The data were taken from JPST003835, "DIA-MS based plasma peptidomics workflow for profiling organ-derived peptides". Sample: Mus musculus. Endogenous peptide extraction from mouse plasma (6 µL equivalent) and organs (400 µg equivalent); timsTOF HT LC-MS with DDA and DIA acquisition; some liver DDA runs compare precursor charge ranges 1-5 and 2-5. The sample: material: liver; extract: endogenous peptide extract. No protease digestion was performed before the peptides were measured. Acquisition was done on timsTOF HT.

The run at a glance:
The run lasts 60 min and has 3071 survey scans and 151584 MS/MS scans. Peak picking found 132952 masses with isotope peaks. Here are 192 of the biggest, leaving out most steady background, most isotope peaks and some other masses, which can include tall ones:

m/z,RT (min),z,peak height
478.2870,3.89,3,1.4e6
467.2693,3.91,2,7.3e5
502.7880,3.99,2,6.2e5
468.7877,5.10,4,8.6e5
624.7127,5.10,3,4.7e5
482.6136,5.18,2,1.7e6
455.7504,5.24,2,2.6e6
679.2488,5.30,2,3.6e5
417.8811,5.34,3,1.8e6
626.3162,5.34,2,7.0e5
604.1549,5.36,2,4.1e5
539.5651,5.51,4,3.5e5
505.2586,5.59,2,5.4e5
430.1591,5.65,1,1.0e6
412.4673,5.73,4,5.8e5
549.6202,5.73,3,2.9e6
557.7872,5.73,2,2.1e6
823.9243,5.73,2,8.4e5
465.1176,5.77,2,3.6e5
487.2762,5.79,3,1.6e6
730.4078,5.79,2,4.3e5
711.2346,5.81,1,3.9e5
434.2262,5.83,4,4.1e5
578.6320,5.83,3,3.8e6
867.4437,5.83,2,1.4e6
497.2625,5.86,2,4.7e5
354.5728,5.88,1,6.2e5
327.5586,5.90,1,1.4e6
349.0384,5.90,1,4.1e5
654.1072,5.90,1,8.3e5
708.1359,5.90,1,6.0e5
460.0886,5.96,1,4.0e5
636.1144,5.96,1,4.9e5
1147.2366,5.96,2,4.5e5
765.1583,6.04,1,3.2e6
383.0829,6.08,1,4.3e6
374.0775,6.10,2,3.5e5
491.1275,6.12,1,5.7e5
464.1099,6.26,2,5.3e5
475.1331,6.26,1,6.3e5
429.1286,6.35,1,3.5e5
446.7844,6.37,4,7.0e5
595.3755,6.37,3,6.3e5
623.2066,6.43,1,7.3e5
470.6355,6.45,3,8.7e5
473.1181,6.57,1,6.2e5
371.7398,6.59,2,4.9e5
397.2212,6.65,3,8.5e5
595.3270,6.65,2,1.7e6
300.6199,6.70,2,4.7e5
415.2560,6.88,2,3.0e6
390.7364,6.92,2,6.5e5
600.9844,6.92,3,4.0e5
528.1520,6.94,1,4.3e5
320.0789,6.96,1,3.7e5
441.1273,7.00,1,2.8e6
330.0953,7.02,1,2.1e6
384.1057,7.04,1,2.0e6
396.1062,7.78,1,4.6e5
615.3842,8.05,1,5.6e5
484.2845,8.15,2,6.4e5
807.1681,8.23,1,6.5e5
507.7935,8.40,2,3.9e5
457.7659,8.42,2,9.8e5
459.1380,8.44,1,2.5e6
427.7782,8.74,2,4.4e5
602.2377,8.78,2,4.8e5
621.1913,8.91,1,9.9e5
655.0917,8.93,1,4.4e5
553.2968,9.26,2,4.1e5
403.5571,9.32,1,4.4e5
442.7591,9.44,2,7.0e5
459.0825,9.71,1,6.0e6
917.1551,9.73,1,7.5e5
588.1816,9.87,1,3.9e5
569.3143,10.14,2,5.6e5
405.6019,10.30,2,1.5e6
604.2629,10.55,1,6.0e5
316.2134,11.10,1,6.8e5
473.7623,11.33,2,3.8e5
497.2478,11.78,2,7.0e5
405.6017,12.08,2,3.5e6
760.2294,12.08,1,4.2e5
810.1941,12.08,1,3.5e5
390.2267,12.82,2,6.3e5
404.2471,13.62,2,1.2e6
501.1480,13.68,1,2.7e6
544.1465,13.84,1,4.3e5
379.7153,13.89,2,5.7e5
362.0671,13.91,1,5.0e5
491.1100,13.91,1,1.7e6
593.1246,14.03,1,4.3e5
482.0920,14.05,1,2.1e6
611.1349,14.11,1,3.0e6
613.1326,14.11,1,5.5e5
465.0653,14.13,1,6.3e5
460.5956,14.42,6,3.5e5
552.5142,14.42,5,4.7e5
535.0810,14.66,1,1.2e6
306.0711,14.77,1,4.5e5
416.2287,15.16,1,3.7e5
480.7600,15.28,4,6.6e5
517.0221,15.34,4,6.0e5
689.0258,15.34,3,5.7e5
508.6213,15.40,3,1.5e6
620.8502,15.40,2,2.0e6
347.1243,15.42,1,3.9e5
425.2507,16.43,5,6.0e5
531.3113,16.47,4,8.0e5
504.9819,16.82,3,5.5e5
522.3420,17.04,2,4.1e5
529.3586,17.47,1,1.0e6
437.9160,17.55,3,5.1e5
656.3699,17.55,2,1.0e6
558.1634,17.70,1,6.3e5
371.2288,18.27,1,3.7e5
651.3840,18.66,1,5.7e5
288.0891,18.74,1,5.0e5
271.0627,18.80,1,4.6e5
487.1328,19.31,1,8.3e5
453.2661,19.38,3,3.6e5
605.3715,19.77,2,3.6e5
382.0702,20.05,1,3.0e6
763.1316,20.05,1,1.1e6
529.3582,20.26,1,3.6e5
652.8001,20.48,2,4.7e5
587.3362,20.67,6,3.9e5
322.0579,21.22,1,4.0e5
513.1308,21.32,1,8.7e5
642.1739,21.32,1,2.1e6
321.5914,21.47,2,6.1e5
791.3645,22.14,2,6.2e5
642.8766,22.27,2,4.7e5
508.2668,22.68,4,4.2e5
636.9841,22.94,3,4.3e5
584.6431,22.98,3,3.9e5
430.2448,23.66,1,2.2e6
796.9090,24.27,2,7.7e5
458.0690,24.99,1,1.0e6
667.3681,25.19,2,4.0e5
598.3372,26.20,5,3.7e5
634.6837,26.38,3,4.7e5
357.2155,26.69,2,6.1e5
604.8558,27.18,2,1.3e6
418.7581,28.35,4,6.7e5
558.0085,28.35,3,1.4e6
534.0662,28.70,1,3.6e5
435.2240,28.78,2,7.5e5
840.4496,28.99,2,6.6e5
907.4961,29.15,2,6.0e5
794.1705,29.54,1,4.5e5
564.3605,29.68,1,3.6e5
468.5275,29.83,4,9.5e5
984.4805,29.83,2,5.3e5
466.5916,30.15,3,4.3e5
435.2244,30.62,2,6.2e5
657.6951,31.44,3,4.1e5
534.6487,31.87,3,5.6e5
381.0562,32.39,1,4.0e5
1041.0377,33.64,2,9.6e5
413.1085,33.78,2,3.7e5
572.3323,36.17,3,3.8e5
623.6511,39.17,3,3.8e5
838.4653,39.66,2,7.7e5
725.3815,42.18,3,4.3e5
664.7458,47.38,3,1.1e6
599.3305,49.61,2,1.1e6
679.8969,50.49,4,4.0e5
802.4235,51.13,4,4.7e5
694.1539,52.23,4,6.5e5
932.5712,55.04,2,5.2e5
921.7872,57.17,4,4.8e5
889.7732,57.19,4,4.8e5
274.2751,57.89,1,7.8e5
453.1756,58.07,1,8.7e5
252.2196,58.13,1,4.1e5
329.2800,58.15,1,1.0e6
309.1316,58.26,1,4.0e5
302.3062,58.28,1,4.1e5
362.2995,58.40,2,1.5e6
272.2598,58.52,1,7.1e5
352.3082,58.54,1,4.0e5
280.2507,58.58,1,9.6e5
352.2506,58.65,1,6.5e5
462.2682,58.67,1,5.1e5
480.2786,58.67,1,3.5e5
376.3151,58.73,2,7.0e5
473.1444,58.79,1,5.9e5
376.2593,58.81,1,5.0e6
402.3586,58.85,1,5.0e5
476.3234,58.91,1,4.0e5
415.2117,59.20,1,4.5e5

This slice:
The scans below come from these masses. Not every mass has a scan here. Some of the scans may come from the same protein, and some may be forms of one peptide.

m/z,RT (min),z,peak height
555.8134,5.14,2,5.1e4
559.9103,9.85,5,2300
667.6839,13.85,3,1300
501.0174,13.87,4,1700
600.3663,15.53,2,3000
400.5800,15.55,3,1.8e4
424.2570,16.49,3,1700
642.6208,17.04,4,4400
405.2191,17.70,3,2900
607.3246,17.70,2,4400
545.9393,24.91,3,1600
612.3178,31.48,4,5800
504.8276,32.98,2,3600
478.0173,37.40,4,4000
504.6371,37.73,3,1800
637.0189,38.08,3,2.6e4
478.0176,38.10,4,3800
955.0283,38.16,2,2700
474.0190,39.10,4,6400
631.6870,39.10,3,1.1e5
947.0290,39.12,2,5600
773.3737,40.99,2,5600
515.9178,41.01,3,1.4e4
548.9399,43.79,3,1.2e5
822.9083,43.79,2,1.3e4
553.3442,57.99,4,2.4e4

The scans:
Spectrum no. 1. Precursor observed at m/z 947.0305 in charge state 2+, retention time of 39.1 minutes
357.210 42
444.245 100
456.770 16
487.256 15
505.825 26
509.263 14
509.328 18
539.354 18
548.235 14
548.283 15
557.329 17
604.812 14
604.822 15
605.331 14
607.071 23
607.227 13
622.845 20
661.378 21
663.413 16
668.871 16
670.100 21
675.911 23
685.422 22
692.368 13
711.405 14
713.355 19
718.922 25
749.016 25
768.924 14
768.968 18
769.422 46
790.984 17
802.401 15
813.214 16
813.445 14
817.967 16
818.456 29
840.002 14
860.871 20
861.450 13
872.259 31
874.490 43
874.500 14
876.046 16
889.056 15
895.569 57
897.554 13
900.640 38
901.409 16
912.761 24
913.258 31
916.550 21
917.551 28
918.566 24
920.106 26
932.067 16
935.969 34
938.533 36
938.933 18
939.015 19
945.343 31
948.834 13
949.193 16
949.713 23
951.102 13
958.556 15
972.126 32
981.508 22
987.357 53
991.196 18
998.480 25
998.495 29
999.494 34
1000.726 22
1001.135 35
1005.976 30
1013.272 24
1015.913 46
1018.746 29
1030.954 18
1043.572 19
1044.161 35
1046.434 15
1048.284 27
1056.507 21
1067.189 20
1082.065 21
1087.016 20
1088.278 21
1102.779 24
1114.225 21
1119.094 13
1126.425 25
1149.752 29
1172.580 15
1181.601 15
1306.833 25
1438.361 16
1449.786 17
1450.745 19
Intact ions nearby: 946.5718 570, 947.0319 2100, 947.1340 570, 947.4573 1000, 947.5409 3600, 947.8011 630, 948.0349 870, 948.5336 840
Proposed peptides:
#1 HMESRIMIPLKISPLQ (high)
Protein: Protein NipSnap homolog 1 (Nipsnap1, O55125)
Fragment matches:
444.25,y4
895.57,y8
357.21,y3
999.49,b8 iso1
998.50,b8
685.42,y6
1449.79,b12
557.33,y5
668.87,b11^2
548.28,b9^2
604.82,b10^2
768.92,b13^2

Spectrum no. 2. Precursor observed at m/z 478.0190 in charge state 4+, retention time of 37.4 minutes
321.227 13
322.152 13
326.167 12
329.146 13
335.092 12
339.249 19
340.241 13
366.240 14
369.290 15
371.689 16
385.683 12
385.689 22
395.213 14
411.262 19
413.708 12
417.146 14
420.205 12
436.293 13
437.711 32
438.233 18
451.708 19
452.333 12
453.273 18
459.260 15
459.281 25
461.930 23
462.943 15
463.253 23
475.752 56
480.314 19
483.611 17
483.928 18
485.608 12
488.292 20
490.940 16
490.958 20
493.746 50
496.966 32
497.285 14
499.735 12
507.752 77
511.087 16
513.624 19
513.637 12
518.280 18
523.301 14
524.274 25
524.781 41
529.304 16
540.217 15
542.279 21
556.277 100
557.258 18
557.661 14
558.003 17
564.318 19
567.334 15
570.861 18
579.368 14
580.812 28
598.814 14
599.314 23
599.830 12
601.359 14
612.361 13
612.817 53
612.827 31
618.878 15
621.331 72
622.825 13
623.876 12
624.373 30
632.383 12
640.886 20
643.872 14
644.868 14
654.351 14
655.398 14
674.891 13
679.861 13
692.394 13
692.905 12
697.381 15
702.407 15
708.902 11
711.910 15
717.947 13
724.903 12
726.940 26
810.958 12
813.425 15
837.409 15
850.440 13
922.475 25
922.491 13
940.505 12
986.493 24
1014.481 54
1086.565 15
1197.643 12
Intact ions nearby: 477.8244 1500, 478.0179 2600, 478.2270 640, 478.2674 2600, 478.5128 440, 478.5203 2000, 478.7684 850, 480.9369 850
Against scan 1, this peptide measures about 16.00 Da heavier. Shifted by that mass, divided by the ion's charge: scan 1's b8 to 1014.48, b9^2 to 556.28, b10^2 to 612.82.
Proposed peptides:
#1 HM(ox)ESRIMIPLKISPLQ (moderate)
Protein: Protein NipSnap homolog 1 (Nipsnap1, O55125), if the peptide is right
Fragment matches:
556.28,b9^2
507.75,b8^2
1014.48,b8
612.82,b10^2
986.49,a8
518.28,b13^3
837.41,b7-CH4SO
329.15,b5^2
385.68,b6^2
724.90,b12-NH3^2

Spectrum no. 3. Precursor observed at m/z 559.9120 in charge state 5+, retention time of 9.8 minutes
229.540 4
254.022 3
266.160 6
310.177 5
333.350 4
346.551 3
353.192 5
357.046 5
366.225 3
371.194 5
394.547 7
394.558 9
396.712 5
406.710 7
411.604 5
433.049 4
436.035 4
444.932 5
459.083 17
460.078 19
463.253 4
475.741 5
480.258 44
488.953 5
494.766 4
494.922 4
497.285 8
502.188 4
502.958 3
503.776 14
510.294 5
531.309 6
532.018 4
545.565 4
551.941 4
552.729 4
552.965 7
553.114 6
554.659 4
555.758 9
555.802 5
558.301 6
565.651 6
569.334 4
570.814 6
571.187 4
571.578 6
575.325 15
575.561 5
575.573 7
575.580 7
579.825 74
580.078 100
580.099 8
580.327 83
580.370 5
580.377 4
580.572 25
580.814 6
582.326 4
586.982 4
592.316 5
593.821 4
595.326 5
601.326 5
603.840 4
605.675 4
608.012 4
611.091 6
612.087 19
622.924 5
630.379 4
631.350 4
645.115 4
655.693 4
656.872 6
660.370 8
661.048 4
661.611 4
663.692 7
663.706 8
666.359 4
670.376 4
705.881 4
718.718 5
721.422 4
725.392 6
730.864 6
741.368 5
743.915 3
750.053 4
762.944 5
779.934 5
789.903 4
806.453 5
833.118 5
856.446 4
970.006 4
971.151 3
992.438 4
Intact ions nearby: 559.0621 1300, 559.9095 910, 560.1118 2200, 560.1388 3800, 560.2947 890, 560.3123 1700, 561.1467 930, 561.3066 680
Proposed peptides:
#1 HKVDPRKDAHSTLLSKKETSNLYK (high)
Protein: Protein NipSnap homolog 1 (Nipsnap1, O55125)
Fragment matches:
480.26,b4
266.16,b2
725.39,y6
555.80,y9^2
310.18,y2
762.94,y13^2
806.45,y14^2

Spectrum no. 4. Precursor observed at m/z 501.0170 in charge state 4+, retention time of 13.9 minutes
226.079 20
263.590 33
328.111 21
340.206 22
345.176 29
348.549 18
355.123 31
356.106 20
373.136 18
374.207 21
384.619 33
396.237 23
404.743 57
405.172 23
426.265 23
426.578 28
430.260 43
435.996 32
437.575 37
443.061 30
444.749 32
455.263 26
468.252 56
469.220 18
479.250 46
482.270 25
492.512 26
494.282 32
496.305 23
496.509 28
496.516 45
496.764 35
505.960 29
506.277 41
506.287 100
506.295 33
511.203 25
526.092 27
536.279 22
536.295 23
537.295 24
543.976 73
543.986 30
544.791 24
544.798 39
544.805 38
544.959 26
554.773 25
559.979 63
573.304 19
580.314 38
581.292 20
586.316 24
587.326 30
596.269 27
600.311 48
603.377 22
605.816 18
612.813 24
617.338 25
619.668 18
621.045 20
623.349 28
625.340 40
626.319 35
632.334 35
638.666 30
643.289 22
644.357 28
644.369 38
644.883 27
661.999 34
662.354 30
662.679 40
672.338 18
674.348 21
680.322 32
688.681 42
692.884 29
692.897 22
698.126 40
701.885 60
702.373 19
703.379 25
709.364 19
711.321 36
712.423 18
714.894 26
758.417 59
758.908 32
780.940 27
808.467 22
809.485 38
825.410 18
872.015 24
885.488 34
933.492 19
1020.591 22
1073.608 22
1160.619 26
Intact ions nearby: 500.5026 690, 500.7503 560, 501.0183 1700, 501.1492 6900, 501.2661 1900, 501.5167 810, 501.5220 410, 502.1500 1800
Proposed peptides:
#1 QDEIIDKSYTPSKIRHA (very high)
Protein: Sorting nexin-3 (Snx3, O70492)
Fragment matches:
701.89,y12^2
758.42,y13^2
404.74,y7^2
468.25,y12^3
496.52,precursor-H2O^4
580.31,y10^2
496.76,precursor-NH3^4
680.32,b12-H2O^2
355.12,b3-H2O
692.88,y12-H2O^2
644.36,y11^2
455.26,y8^2
396.24,y7-NH3^2
496.31,y4
808.47,y7
356.11,b3-NH3
581.29,b5-H2O
226.08,b2-H2O
373.14,b3
825.41,b7-NH3

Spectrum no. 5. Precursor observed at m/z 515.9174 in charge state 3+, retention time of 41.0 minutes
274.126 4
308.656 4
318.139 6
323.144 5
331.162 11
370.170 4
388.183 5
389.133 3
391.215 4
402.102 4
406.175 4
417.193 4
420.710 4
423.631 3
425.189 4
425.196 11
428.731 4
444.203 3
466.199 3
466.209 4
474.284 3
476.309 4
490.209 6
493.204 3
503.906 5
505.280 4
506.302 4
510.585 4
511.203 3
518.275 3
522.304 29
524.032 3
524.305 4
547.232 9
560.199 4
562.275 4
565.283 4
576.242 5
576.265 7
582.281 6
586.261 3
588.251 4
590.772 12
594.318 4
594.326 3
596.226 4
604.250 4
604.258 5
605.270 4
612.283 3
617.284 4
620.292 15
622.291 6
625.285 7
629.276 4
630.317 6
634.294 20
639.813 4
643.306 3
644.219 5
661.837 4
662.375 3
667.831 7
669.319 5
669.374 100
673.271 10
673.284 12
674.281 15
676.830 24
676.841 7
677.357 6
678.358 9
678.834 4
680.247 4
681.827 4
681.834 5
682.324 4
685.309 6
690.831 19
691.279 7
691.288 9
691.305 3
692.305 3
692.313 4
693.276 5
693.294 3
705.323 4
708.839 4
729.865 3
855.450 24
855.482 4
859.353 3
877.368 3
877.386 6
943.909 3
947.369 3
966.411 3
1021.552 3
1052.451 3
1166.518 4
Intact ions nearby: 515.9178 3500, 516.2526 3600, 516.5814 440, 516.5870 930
Proposed peptides:
#1 SKDSEGSWFRSLF (very high)
Protein: Protein NipSnap homolog 1 (Nipsnap1, O55125)
Fragment matches:
669.37,y5
522.30,y4
855.45,y6
634.29,b11^2
690.83,b12^2
590.77,b10^2
673.28,b7-H2O
331.16,b3
547.23,b5
691.29,b7
625.29,b11-H2O^2
576.27,a6
604.26,b6
682.32,b12-NH3^2
505.28,y4-NH3
274.13,b5^2
681.83,b12-H2O^2
877.37,b8
859.35,b8-H2O
389.13,int. DSEG
729.87,y12^2

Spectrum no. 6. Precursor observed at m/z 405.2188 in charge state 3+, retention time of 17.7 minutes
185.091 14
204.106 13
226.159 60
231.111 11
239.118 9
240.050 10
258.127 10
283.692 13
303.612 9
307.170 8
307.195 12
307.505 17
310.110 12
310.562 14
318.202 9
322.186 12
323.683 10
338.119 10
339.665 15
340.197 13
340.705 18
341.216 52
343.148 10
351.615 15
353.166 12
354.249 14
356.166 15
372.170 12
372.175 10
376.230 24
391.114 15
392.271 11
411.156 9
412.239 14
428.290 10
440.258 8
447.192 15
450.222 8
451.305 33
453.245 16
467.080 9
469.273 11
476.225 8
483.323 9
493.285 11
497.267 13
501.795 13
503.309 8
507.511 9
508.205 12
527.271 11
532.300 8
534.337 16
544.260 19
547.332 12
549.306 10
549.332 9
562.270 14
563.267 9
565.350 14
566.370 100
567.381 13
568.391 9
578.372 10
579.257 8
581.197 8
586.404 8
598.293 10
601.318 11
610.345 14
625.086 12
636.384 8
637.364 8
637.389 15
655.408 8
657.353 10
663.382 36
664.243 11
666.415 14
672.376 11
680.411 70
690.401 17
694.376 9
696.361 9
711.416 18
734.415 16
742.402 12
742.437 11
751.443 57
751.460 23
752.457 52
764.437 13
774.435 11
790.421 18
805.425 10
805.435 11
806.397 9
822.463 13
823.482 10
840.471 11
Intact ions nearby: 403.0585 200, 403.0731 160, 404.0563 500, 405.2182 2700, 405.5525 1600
Proposed peptides:
#1 EFWANPKPKP (very high)
Protein: HIG1 domain family member 1A, mitochondrial (Higd1a, Q9JLR9)
Fragment matches:
566.37,y5
680.41,y6
751.44,y7
341.22,y3
663.38,y6-NH3
451.31,y4-H2O
376.23,y7^2
340.71,y6^2
734.42,y7-NH3
354.25,int. KPK
283.69,y5^2
340.20,int. NPK
372.17,int. WAN
469.27,y8^2
549.33,y5-NH3

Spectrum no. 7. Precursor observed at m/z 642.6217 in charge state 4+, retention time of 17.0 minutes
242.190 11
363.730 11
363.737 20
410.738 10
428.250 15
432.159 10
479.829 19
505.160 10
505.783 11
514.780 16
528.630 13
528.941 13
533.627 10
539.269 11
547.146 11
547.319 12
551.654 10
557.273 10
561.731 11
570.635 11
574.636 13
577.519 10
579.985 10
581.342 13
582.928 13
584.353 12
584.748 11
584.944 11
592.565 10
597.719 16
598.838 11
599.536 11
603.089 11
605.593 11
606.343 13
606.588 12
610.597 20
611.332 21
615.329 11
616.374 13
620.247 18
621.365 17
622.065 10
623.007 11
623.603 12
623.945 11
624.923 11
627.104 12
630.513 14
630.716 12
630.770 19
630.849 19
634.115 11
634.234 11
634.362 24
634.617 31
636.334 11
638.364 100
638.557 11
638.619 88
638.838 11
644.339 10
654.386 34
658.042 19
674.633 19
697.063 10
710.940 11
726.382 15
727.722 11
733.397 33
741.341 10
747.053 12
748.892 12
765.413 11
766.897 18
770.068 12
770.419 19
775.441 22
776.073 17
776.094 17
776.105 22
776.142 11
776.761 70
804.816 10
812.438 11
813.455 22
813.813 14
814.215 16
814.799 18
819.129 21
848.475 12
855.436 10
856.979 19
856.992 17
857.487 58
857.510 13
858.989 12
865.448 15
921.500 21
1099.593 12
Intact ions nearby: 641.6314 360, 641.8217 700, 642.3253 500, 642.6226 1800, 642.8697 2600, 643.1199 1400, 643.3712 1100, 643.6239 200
Proposed peptides:
#1 KLKNNKEYLEFRKERSKMLL (high)
Protein: Protein NipSnap homolog 1 (Nipsnap1, O55125)
Fragment matches:
638.36,precursor-NH3^4
638.62,precursor-NH3^4 iso1
654.39,y10^2
733.40,y17^3
775.44,y12^2
921.50,y14^2
610.60,y19^4
363.74,b6^2
630.85,b10^2
856.98,y13^2
776.09,y18^3
428.25,b7^2
581.34,b5-NH3
1099.59,y17^2
848.48,y13-NH3^2
242.19,b2

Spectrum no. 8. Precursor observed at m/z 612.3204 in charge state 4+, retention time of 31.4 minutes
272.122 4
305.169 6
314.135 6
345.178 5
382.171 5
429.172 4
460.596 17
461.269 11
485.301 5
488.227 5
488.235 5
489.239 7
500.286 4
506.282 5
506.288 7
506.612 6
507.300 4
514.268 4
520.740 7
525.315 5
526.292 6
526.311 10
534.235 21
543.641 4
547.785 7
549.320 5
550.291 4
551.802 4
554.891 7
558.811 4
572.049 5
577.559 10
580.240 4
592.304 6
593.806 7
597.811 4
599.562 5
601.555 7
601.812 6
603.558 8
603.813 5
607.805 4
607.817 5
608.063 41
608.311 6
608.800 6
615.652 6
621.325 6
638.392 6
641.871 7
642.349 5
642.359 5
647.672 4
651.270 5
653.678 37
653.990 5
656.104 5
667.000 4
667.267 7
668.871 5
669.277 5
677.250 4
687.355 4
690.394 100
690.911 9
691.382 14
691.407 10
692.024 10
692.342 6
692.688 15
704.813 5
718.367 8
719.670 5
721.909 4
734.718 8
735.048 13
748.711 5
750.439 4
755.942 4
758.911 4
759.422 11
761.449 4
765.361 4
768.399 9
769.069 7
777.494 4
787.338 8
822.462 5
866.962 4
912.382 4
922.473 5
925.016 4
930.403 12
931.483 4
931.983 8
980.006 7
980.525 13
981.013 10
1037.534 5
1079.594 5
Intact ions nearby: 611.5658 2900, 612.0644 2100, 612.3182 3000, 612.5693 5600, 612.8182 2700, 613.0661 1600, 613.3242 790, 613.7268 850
Proposed peptides:
#1 (ac)-TTKDPESEHPSVTLFRQYLR (high)
Protein: Aminoacylase-1 (Acy1, Q99JW2)
Fragment matches:
690.39,y11^2
608.06,precursor-NH3^4
653.68,y16^3
534.24,b9^2
460.60,y11^3
735.05,y18^3 iso1
930.40,b8
692.02,y17^3
768.40,y19^3
734.72,y18^3
931.98,y15^2 iso1
980.01,y16^2
641.87,y10^2
314.14,int. PES
621.33,y15^3
506.61,y12^3 iso1
608.31,precursor-NH3^4 iso1
922.47,y15-H2O^2
1037.53,y17^2
506.28,y12^3
488.24,b4
1079.59,y8-NH3
607.82,precursor-H2O^4
345.18,int. TKD
758.91,y12^2
866.96,y14^2
912.38,b8-H2O
931.48,y15^2
580.24,int. PESEH

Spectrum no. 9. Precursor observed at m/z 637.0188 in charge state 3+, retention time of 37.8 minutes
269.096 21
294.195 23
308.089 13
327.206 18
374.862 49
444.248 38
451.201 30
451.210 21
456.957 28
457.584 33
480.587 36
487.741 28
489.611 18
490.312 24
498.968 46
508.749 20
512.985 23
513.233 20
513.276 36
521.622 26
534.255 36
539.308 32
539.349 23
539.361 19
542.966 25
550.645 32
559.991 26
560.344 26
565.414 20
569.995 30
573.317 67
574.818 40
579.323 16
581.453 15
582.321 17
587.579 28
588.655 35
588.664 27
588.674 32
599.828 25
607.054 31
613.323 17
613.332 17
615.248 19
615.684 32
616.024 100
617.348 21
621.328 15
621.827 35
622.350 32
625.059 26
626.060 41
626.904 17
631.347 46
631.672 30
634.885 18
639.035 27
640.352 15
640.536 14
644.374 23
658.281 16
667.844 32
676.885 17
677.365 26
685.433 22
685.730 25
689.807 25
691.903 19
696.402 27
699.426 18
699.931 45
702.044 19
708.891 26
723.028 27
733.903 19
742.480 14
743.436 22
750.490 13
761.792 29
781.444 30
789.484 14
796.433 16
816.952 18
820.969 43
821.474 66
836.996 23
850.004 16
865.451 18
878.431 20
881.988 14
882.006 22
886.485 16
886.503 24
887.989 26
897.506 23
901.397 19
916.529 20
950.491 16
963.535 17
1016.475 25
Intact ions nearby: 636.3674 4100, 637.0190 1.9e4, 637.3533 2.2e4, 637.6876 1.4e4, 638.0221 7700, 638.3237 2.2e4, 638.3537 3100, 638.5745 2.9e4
Proposed peptides:
#1 HMESRIM(ox)IPLKISPLQ (high)
Protein: Protein NipSnap homolog 1 (Nipsnap1, O55125)
Fragment matches:
821.47,y14^2 iso1
631.35,precursor-NH3^3
820.97,y14^2
444.25,y4
615.68,precursor-CH4SO^3
451.20,b7^2
685.43,y6
901.40,b7
634.89,y11^2
886.49,y15^2
950.49,b8-CH4SO
881.99,b15^2

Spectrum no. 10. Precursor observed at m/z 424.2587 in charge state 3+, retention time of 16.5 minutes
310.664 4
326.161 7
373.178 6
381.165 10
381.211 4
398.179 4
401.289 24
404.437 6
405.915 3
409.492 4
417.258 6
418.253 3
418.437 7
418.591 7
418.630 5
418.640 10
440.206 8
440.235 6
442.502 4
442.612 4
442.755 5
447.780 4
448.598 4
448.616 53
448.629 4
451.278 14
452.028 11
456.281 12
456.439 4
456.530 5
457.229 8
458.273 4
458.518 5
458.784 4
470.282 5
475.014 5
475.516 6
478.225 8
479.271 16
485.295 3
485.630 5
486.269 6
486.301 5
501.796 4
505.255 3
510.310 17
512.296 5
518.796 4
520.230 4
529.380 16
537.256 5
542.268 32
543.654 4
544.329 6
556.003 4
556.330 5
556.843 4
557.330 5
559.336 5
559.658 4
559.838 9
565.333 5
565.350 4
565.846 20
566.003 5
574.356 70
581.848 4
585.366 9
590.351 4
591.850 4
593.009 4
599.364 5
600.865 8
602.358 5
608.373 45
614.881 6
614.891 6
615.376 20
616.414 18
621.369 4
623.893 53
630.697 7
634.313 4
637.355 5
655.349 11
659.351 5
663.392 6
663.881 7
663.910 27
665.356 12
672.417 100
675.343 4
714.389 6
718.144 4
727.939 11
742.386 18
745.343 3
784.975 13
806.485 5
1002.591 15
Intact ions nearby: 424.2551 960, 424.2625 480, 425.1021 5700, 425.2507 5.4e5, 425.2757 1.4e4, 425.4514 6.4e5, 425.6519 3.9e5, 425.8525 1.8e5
Proposed peptides:
#1 AARQDLSKILR (high)
Protein: Protein FAM98A (Fam98a, Q3TJZ6)
Fragment matches:
542.27,b5
401.29,y3
742.39,b7
616.41,y5
529.38,y4
655.35,b6
714.39,a7
556.33,y9-NH3^2
591.85,y10-NH3^2
418.25,precursor-H2O^3

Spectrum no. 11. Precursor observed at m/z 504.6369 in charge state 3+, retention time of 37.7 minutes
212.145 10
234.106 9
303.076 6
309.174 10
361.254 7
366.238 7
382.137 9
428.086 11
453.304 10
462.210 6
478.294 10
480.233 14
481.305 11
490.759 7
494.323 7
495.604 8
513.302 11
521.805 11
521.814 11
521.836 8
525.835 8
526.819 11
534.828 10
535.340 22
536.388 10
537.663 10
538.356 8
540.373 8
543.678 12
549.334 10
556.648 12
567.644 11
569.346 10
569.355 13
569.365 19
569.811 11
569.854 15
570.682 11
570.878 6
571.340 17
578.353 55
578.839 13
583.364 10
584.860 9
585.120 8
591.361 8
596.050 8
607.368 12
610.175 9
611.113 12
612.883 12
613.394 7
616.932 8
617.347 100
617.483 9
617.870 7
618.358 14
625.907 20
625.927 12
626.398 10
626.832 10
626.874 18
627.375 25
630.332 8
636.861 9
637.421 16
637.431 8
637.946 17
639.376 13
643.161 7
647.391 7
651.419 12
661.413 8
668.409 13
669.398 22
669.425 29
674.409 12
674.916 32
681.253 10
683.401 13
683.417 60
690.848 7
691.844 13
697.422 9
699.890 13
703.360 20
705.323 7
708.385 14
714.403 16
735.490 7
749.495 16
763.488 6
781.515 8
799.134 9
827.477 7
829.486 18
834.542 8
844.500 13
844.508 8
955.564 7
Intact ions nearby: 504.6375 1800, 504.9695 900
Against scan 1, this peptide measures about 381.16 Da lighter. Shifted by that mass, divided by the ion's charge: that scan's b8 to 617.35 (b5 here), b11^2 to 478.29 (b8^2 here), b13^2 to 578.35 (b10^2 here).
Proposed peptides:
#1 SRIM(ox)IPLKISPLQ (very high)
Protein: Protein NipSnap homolog 1 (Nipsnap1, O55125)
Fragment matches:
617.35,b5
683.42,b12^2
578.35,b10^2
674.92,b12-NH3^2
627.38,b11^2 iso1
626.87,b11^2
714.40,b6
618.36,b11-NH3^2
668.41,y6-NH3
674.41,b12-H2O^2
478.29,b8^2
569.35,b10-H2O^2
534.83,b9^2
309.17,b5^2
525.84,b9-H2O^2
617.87,b11-H2O^2
827.48,b7
955.56,b8

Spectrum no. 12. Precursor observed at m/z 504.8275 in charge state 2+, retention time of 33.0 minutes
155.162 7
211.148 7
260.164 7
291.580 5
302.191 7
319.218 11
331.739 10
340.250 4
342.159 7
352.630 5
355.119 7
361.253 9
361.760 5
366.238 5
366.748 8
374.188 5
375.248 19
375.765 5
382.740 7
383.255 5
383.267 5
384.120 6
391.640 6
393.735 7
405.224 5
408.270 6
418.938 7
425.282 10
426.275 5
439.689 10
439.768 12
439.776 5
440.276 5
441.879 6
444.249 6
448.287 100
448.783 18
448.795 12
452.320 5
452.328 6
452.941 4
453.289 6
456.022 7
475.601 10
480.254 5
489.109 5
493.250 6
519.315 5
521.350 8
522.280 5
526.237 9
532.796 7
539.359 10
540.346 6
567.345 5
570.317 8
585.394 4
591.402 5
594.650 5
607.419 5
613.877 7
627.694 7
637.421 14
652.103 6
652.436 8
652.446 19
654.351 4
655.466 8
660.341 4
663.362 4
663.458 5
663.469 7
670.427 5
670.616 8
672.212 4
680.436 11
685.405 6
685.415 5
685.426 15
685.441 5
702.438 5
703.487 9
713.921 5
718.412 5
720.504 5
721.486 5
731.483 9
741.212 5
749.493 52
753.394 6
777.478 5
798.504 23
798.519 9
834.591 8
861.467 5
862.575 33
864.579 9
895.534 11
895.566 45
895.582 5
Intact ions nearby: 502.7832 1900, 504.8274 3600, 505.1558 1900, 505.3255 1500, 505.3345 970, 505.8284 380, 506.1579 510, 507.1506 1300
Compared with scan 1, this peptide measures about 884.41 Da lighter. The peaks in common include scan 1's y4, y6 and y8.
Proposed peptides:
#1 IPLKISPLQ (very high)
Protein: Protein NipSnap homolog 1 (Nipsnap1, O55125)
Fragment matches:
448.29,y8^2
749.49,b7
895.57,y8
862.58,b8
798.50,y7
375.25,b7^2
685.43,y6
439.77,y8-NH3^2
539.36,int. PLKIS
731.48,b7-H2O
652.44,b6
260.16,y2
444.25,y4
366.24,b7-H2O^2
452.32,b4
426.28,int. KISP

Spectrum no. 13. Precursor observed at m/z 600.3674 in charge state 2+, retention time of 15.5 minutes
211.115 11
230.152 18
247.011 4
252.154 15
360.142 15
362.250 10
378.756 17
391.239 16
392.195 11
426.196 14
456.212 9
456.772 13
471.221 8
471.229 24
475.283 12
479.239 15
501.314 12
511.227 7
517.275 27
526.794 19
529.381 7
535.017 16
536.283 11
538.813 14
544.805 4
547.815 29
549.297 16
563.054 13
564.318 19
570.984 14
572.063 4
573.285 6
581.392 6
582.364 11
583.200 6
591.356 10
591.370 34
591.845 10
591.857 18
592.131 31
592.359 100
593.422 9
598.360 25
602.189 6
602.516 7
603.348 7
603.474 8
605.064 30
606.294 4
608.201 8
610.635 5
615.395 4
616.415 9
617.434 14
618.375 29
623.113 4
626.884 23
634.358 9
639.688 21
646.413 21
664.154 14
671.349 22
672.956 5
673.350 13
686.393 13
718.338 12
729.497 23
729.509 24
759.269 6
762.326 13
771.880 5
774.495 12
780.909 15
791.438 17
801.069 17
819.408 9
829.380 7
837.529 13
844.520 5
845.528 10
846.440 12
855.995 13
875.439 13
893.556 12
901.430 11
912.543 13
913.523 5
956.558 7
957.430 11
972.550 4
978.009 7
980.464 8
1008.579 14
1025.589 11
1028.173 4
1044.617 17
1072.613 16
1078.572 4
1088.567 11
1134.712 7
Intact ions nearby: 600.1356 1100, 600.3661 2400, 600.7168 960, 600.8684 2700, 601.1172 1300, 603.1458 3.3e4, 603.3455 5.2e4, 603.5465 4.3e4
Relative to scan 10, this peptide measures about 71.03 Da lighter. Recurring here: scan 10's y4 and y5. Shifted by that mass: that scan's b5 to 471.23 (b4 here), b7 to 671.35 (b6 here).
Proposed peptides:
#1 ARQDLSKILR (high)
Protein: Protein FAM98A (Fam98a, Q3TJZ6)
Fragment matches:
471.23,b4
729.50,y6
671.35,b6
1008.58,b9-NH3
456.77,b8^2
912.54,b8
211.12,b2-NH3
591.85,precursor-NH3^2
591.36,precursor-H2O^2
616.42,y5
529.38,y4
844.52,y7

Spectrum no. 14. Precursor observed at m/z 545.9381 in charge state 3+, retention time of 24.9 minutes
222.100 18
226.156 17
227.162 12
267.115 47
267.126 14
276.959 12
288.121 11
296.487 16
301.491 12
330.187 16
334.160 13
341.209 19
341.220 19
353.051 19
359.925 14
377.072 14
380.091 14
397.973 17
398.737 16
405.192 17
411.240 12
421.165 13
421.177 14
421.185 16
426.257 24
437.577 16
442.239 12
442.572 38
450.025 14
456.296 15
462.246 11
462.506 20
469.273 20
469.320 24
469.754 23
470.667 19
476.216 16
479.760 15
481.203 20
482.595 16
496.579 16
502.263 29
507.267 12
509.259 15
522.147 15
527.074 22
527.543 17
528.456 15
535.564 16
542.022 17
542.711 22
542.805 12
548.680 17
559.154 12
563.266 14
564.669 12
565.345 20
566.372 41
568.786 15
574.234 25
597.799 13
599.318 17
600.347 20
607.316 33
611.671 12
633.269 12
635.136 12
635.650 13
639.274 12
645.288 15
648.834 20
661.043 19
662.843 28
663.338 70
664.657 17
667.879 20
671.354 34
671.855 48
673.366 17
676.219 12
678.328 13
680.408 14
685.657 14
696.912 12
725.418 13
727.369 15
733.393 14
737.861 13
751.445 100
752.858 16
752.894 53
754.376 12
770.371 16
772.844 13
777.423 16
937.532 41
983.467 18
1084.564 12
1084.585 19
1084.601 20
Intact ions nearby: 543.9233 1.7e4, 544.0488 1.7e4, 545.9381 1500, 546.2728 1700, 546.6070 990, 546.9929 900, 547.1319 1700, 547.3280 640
Relative to scan 6, the neutral mass is about 422.16 Da heavier. Recurring here: that scan's y3, y5, y6, y7 and y8^2.
Proposed peptides:
#1 MYQEFWANPKPKP (very high)
Protein: HIG1 domain family member 1A, mitochondrial (Higd1a, Q9JLR9)
Fragment matches:
751.45,y7
752.89,y12^2
671.86,y11^2 iso1
267.12,a2
937.53,y8
566.37,y5
671.35,y11^2
607.32,y10^2
502.26,y12^3
662.84,y11-NH3^2
469.32,y4
469.27,y8^2
1084.60,y9
341.22,y3
226.16,y2-H2O
405.19,int. FWA
680.41,y6
421.18,int. YQE
542.81,y9^2
411.24,int. ANPK

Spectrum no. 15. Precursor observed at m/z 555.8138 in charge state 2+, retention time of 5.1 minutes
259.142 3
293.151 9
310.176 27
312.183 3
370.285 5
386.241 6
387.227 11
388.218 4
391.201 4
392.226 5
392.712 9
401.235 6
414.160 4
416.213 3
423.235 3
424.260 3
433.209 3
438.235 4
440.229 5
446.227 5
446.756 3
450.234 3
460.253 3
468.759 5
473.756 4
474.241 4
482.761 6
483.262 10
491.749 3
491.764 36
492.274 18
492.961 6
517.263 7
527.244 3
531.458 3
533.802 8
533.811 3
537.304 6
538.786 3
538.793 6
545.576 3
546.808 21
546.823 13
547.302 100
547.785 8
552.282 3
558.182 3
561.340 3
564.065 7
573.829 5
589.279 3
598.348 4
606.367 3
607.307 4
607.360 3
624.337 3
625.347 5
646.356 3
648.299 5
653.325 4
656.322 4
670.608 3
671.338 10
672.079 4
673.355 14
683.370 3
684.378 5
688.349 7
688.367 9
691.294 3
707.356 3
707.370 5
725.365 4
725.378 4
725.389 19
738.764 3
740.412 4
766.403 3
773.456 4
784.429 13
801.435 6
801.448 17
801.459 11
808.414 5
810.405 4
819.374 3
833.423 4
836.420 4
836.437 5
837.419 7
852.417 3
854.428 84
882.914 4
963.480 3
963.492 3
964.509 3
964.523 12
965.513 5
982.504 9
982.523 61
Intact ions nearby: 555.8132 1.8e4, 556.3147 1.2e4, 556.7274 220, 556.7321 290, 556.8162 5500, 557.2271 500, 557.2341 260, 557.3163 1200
Proposed peptides:
#1 KKETSNLYK (very high)
Protein: Protein NipSnap homolog 1 (Nipsnap1, O55125)
Fragment matches:
547.30,precursor-NH3^2
854.43,y7
982.52,y8
491.76,y8^2
310.18,y2
546.81,precursor-H2O^2
801.45,b7
784.43,b7-NH3
671.34,b6-NH3
293.15,y2-NH3
392.71,b7-NH3^2
688.37,b6
386.24,b3
482.76,b8^2
537.30,y4
392.23,b7-H2O^2
707.37,y6-H2O
446.23,int. KETS
725.38,y6
773.46,a7
836.42,y7-H2O
607.31,y5-NH3
473.76,b8-H2O^2
391.20,int. NLY
624.34,y5
416.21,int. TSNL
964.51,b8

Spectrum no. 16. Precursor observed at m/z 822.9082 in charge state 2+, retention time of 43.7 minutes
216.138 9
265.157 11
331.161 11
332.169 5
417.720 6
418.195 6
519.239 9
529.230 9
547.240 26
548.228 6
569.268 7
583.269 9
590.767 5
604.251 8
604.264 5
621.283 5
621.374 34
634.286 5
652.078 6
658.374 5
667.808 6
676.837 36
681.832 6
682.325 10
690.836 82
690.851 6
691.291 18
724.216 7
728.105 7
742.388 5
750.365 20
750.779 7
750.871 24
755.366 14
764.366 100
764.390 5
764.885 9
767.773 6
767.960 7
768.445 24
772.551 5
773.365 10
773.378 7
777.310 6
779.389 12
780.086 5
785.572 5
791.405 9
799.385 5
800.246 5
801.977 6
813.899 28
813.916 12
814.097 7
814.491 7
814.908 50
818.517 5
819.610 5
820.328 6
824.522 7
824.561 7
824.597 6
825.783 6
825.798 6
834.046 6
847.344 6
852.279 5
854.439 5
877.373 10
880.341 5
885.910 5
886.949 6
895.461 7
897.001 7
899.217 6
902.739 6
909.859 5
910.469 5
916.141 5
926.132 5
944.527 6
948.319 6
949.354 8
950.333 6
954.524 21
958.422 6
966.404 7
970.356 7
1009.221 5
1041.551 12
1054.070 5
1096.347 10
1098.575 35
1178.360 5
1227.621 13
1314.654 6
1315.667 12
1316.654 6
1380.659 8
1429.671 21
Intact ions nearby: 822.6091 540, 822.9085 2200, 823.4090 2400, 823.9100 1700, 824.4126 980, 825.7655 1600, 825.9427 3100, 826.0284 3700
Relative to scan 5, the neutral mass is about 99.07 Da heavier. Recurring here: that scan's b3, b5, b6, b7, b8, b10^2, b11^2 and b12^2. Shifted by that mass, divided by the ion's charge: scan 5's y4 to 621.37 (y5 here), y5 to 768.45 (y6 here), y6 to 954.52 (y7 here), y12^2 to 779.39 (y13^2 here).
Proposed peptides:
#1 SKDSEGSWFRSLFV (very high)
Protein: Protein NipSnap homolog 1 (Nipsnap1, O55125)
Fragment matches:
764.37,b13^2
690.84,b12^2
1098.58,y9
621.37,y5
813.90,precursor-H2O^2
547.24,b5
768.45,y6
1429.67,y12
954.52,y7
691.29,b7
755.37,b13-H2O^2
1227.62,y10
779.39,y13^2
1041.55,y8
265.16,y2
331.16,b3
682.33,b12-NH3^2
877.37,b8
216.14,b2
519.24,a5
529.23,b5-H2O
1380.66,b12
604.25,b6
1314.65,y11
418.20,b4
681.83,b12-H2O^2
634.29,b11^2
590.77,b10^2

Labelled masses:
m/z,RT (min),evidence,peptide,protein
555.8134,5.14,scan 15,KKETSNLYK,Nipsnap1
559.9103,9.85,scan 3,HKVDPRKDAHSTLLSKKETSNLYK,Nipsnap1
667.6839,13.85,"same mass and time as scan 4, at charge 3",QDEIIDKSYTPSKIRHA,Snx3
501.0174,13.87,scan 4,QDEIIDKSYTPSKIRHA,Snx3
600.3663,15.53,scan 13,ARQDLSKILR,Fam98a
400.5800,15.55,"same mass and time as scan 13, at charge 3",ARQDLSKILR,Fam98a
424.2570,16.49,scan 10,AARQDLSKILR,Fam98a
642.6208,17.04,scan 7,KLKNNKEYLEFRKERSKMLL,Nipsnap1
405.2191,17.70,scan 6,EFWANPKPKP,Higd1a
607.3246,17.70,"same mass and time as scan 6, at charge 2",EFWANPKPKP,Higd1a
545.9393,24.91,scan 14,MYQEFWANPKPKP,Higd1a
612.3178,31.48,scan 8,(ac)-TTKDPESEHPSVTLFRQYLR,Acy1
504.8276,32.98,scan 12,IPLKISPLQ,Nipsnap1
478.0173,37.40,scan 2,HM(ox)ESRIMIPLKISPLQ (uncertain),"Nipsnap1, if the peptide is right"
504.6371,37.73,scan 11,SRIM(ox)IPLKISPLQ,Nipsnap1
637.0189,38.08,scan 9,HMESRIM(ox)IPLKISPLQ,Nipsnap1
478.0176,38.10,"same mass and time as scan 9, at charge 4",HMESRIM(ox)IPLKISPLQ,Nipsnap1
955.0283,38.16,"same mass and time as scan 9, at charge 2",HMESRIM(ox)IPLKISPLQ,Nipsnap1
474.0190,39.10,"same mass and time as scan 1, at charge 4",HMESRIMIPLKISPLQ,Nipsnap1
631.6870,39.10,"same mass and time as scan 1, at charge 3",HMESRIMIPLKISPLQ,Nipsnap1
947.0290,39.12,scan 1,HMESRIMIPLKISPLQ,Nipsnap1
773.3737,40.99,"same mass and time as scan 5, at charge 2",SKDSEGSWFRSLF,Nipsnap1
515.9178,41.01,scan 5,SKDSEGSWFRSLF,Nipsnap1
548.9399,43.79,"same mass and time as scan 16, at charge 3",SKDSEGSWFRSLFV,Nipsnap1
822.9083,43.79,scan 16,SKDSEGSWFRSLFV,Nipsnap1
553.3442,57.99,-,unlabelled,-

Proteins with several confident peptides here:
- Scans 1, 3, 5, 7, 9, 11, 12, 15 and 16: 8 peptides of Protein NipSnap homolog 1 (Nipsnap1, O55125). These scans cover residues 36-73, 141-160 and 269-284 of its 284 residues. Scan 2 may belong here too.
- Scans 6 and 14: 2 peptides of HIG1 domain family member 1A, mitochondrial (Higd1a, Q9JLR9). These scans cover residues 83-95 of its 95 residues.
- Scans 10 and 13: 2 peptides of Protein FAM98A (Fam98a, Q3TJZ6). These scans cover residues 270-280 of its 515 residues.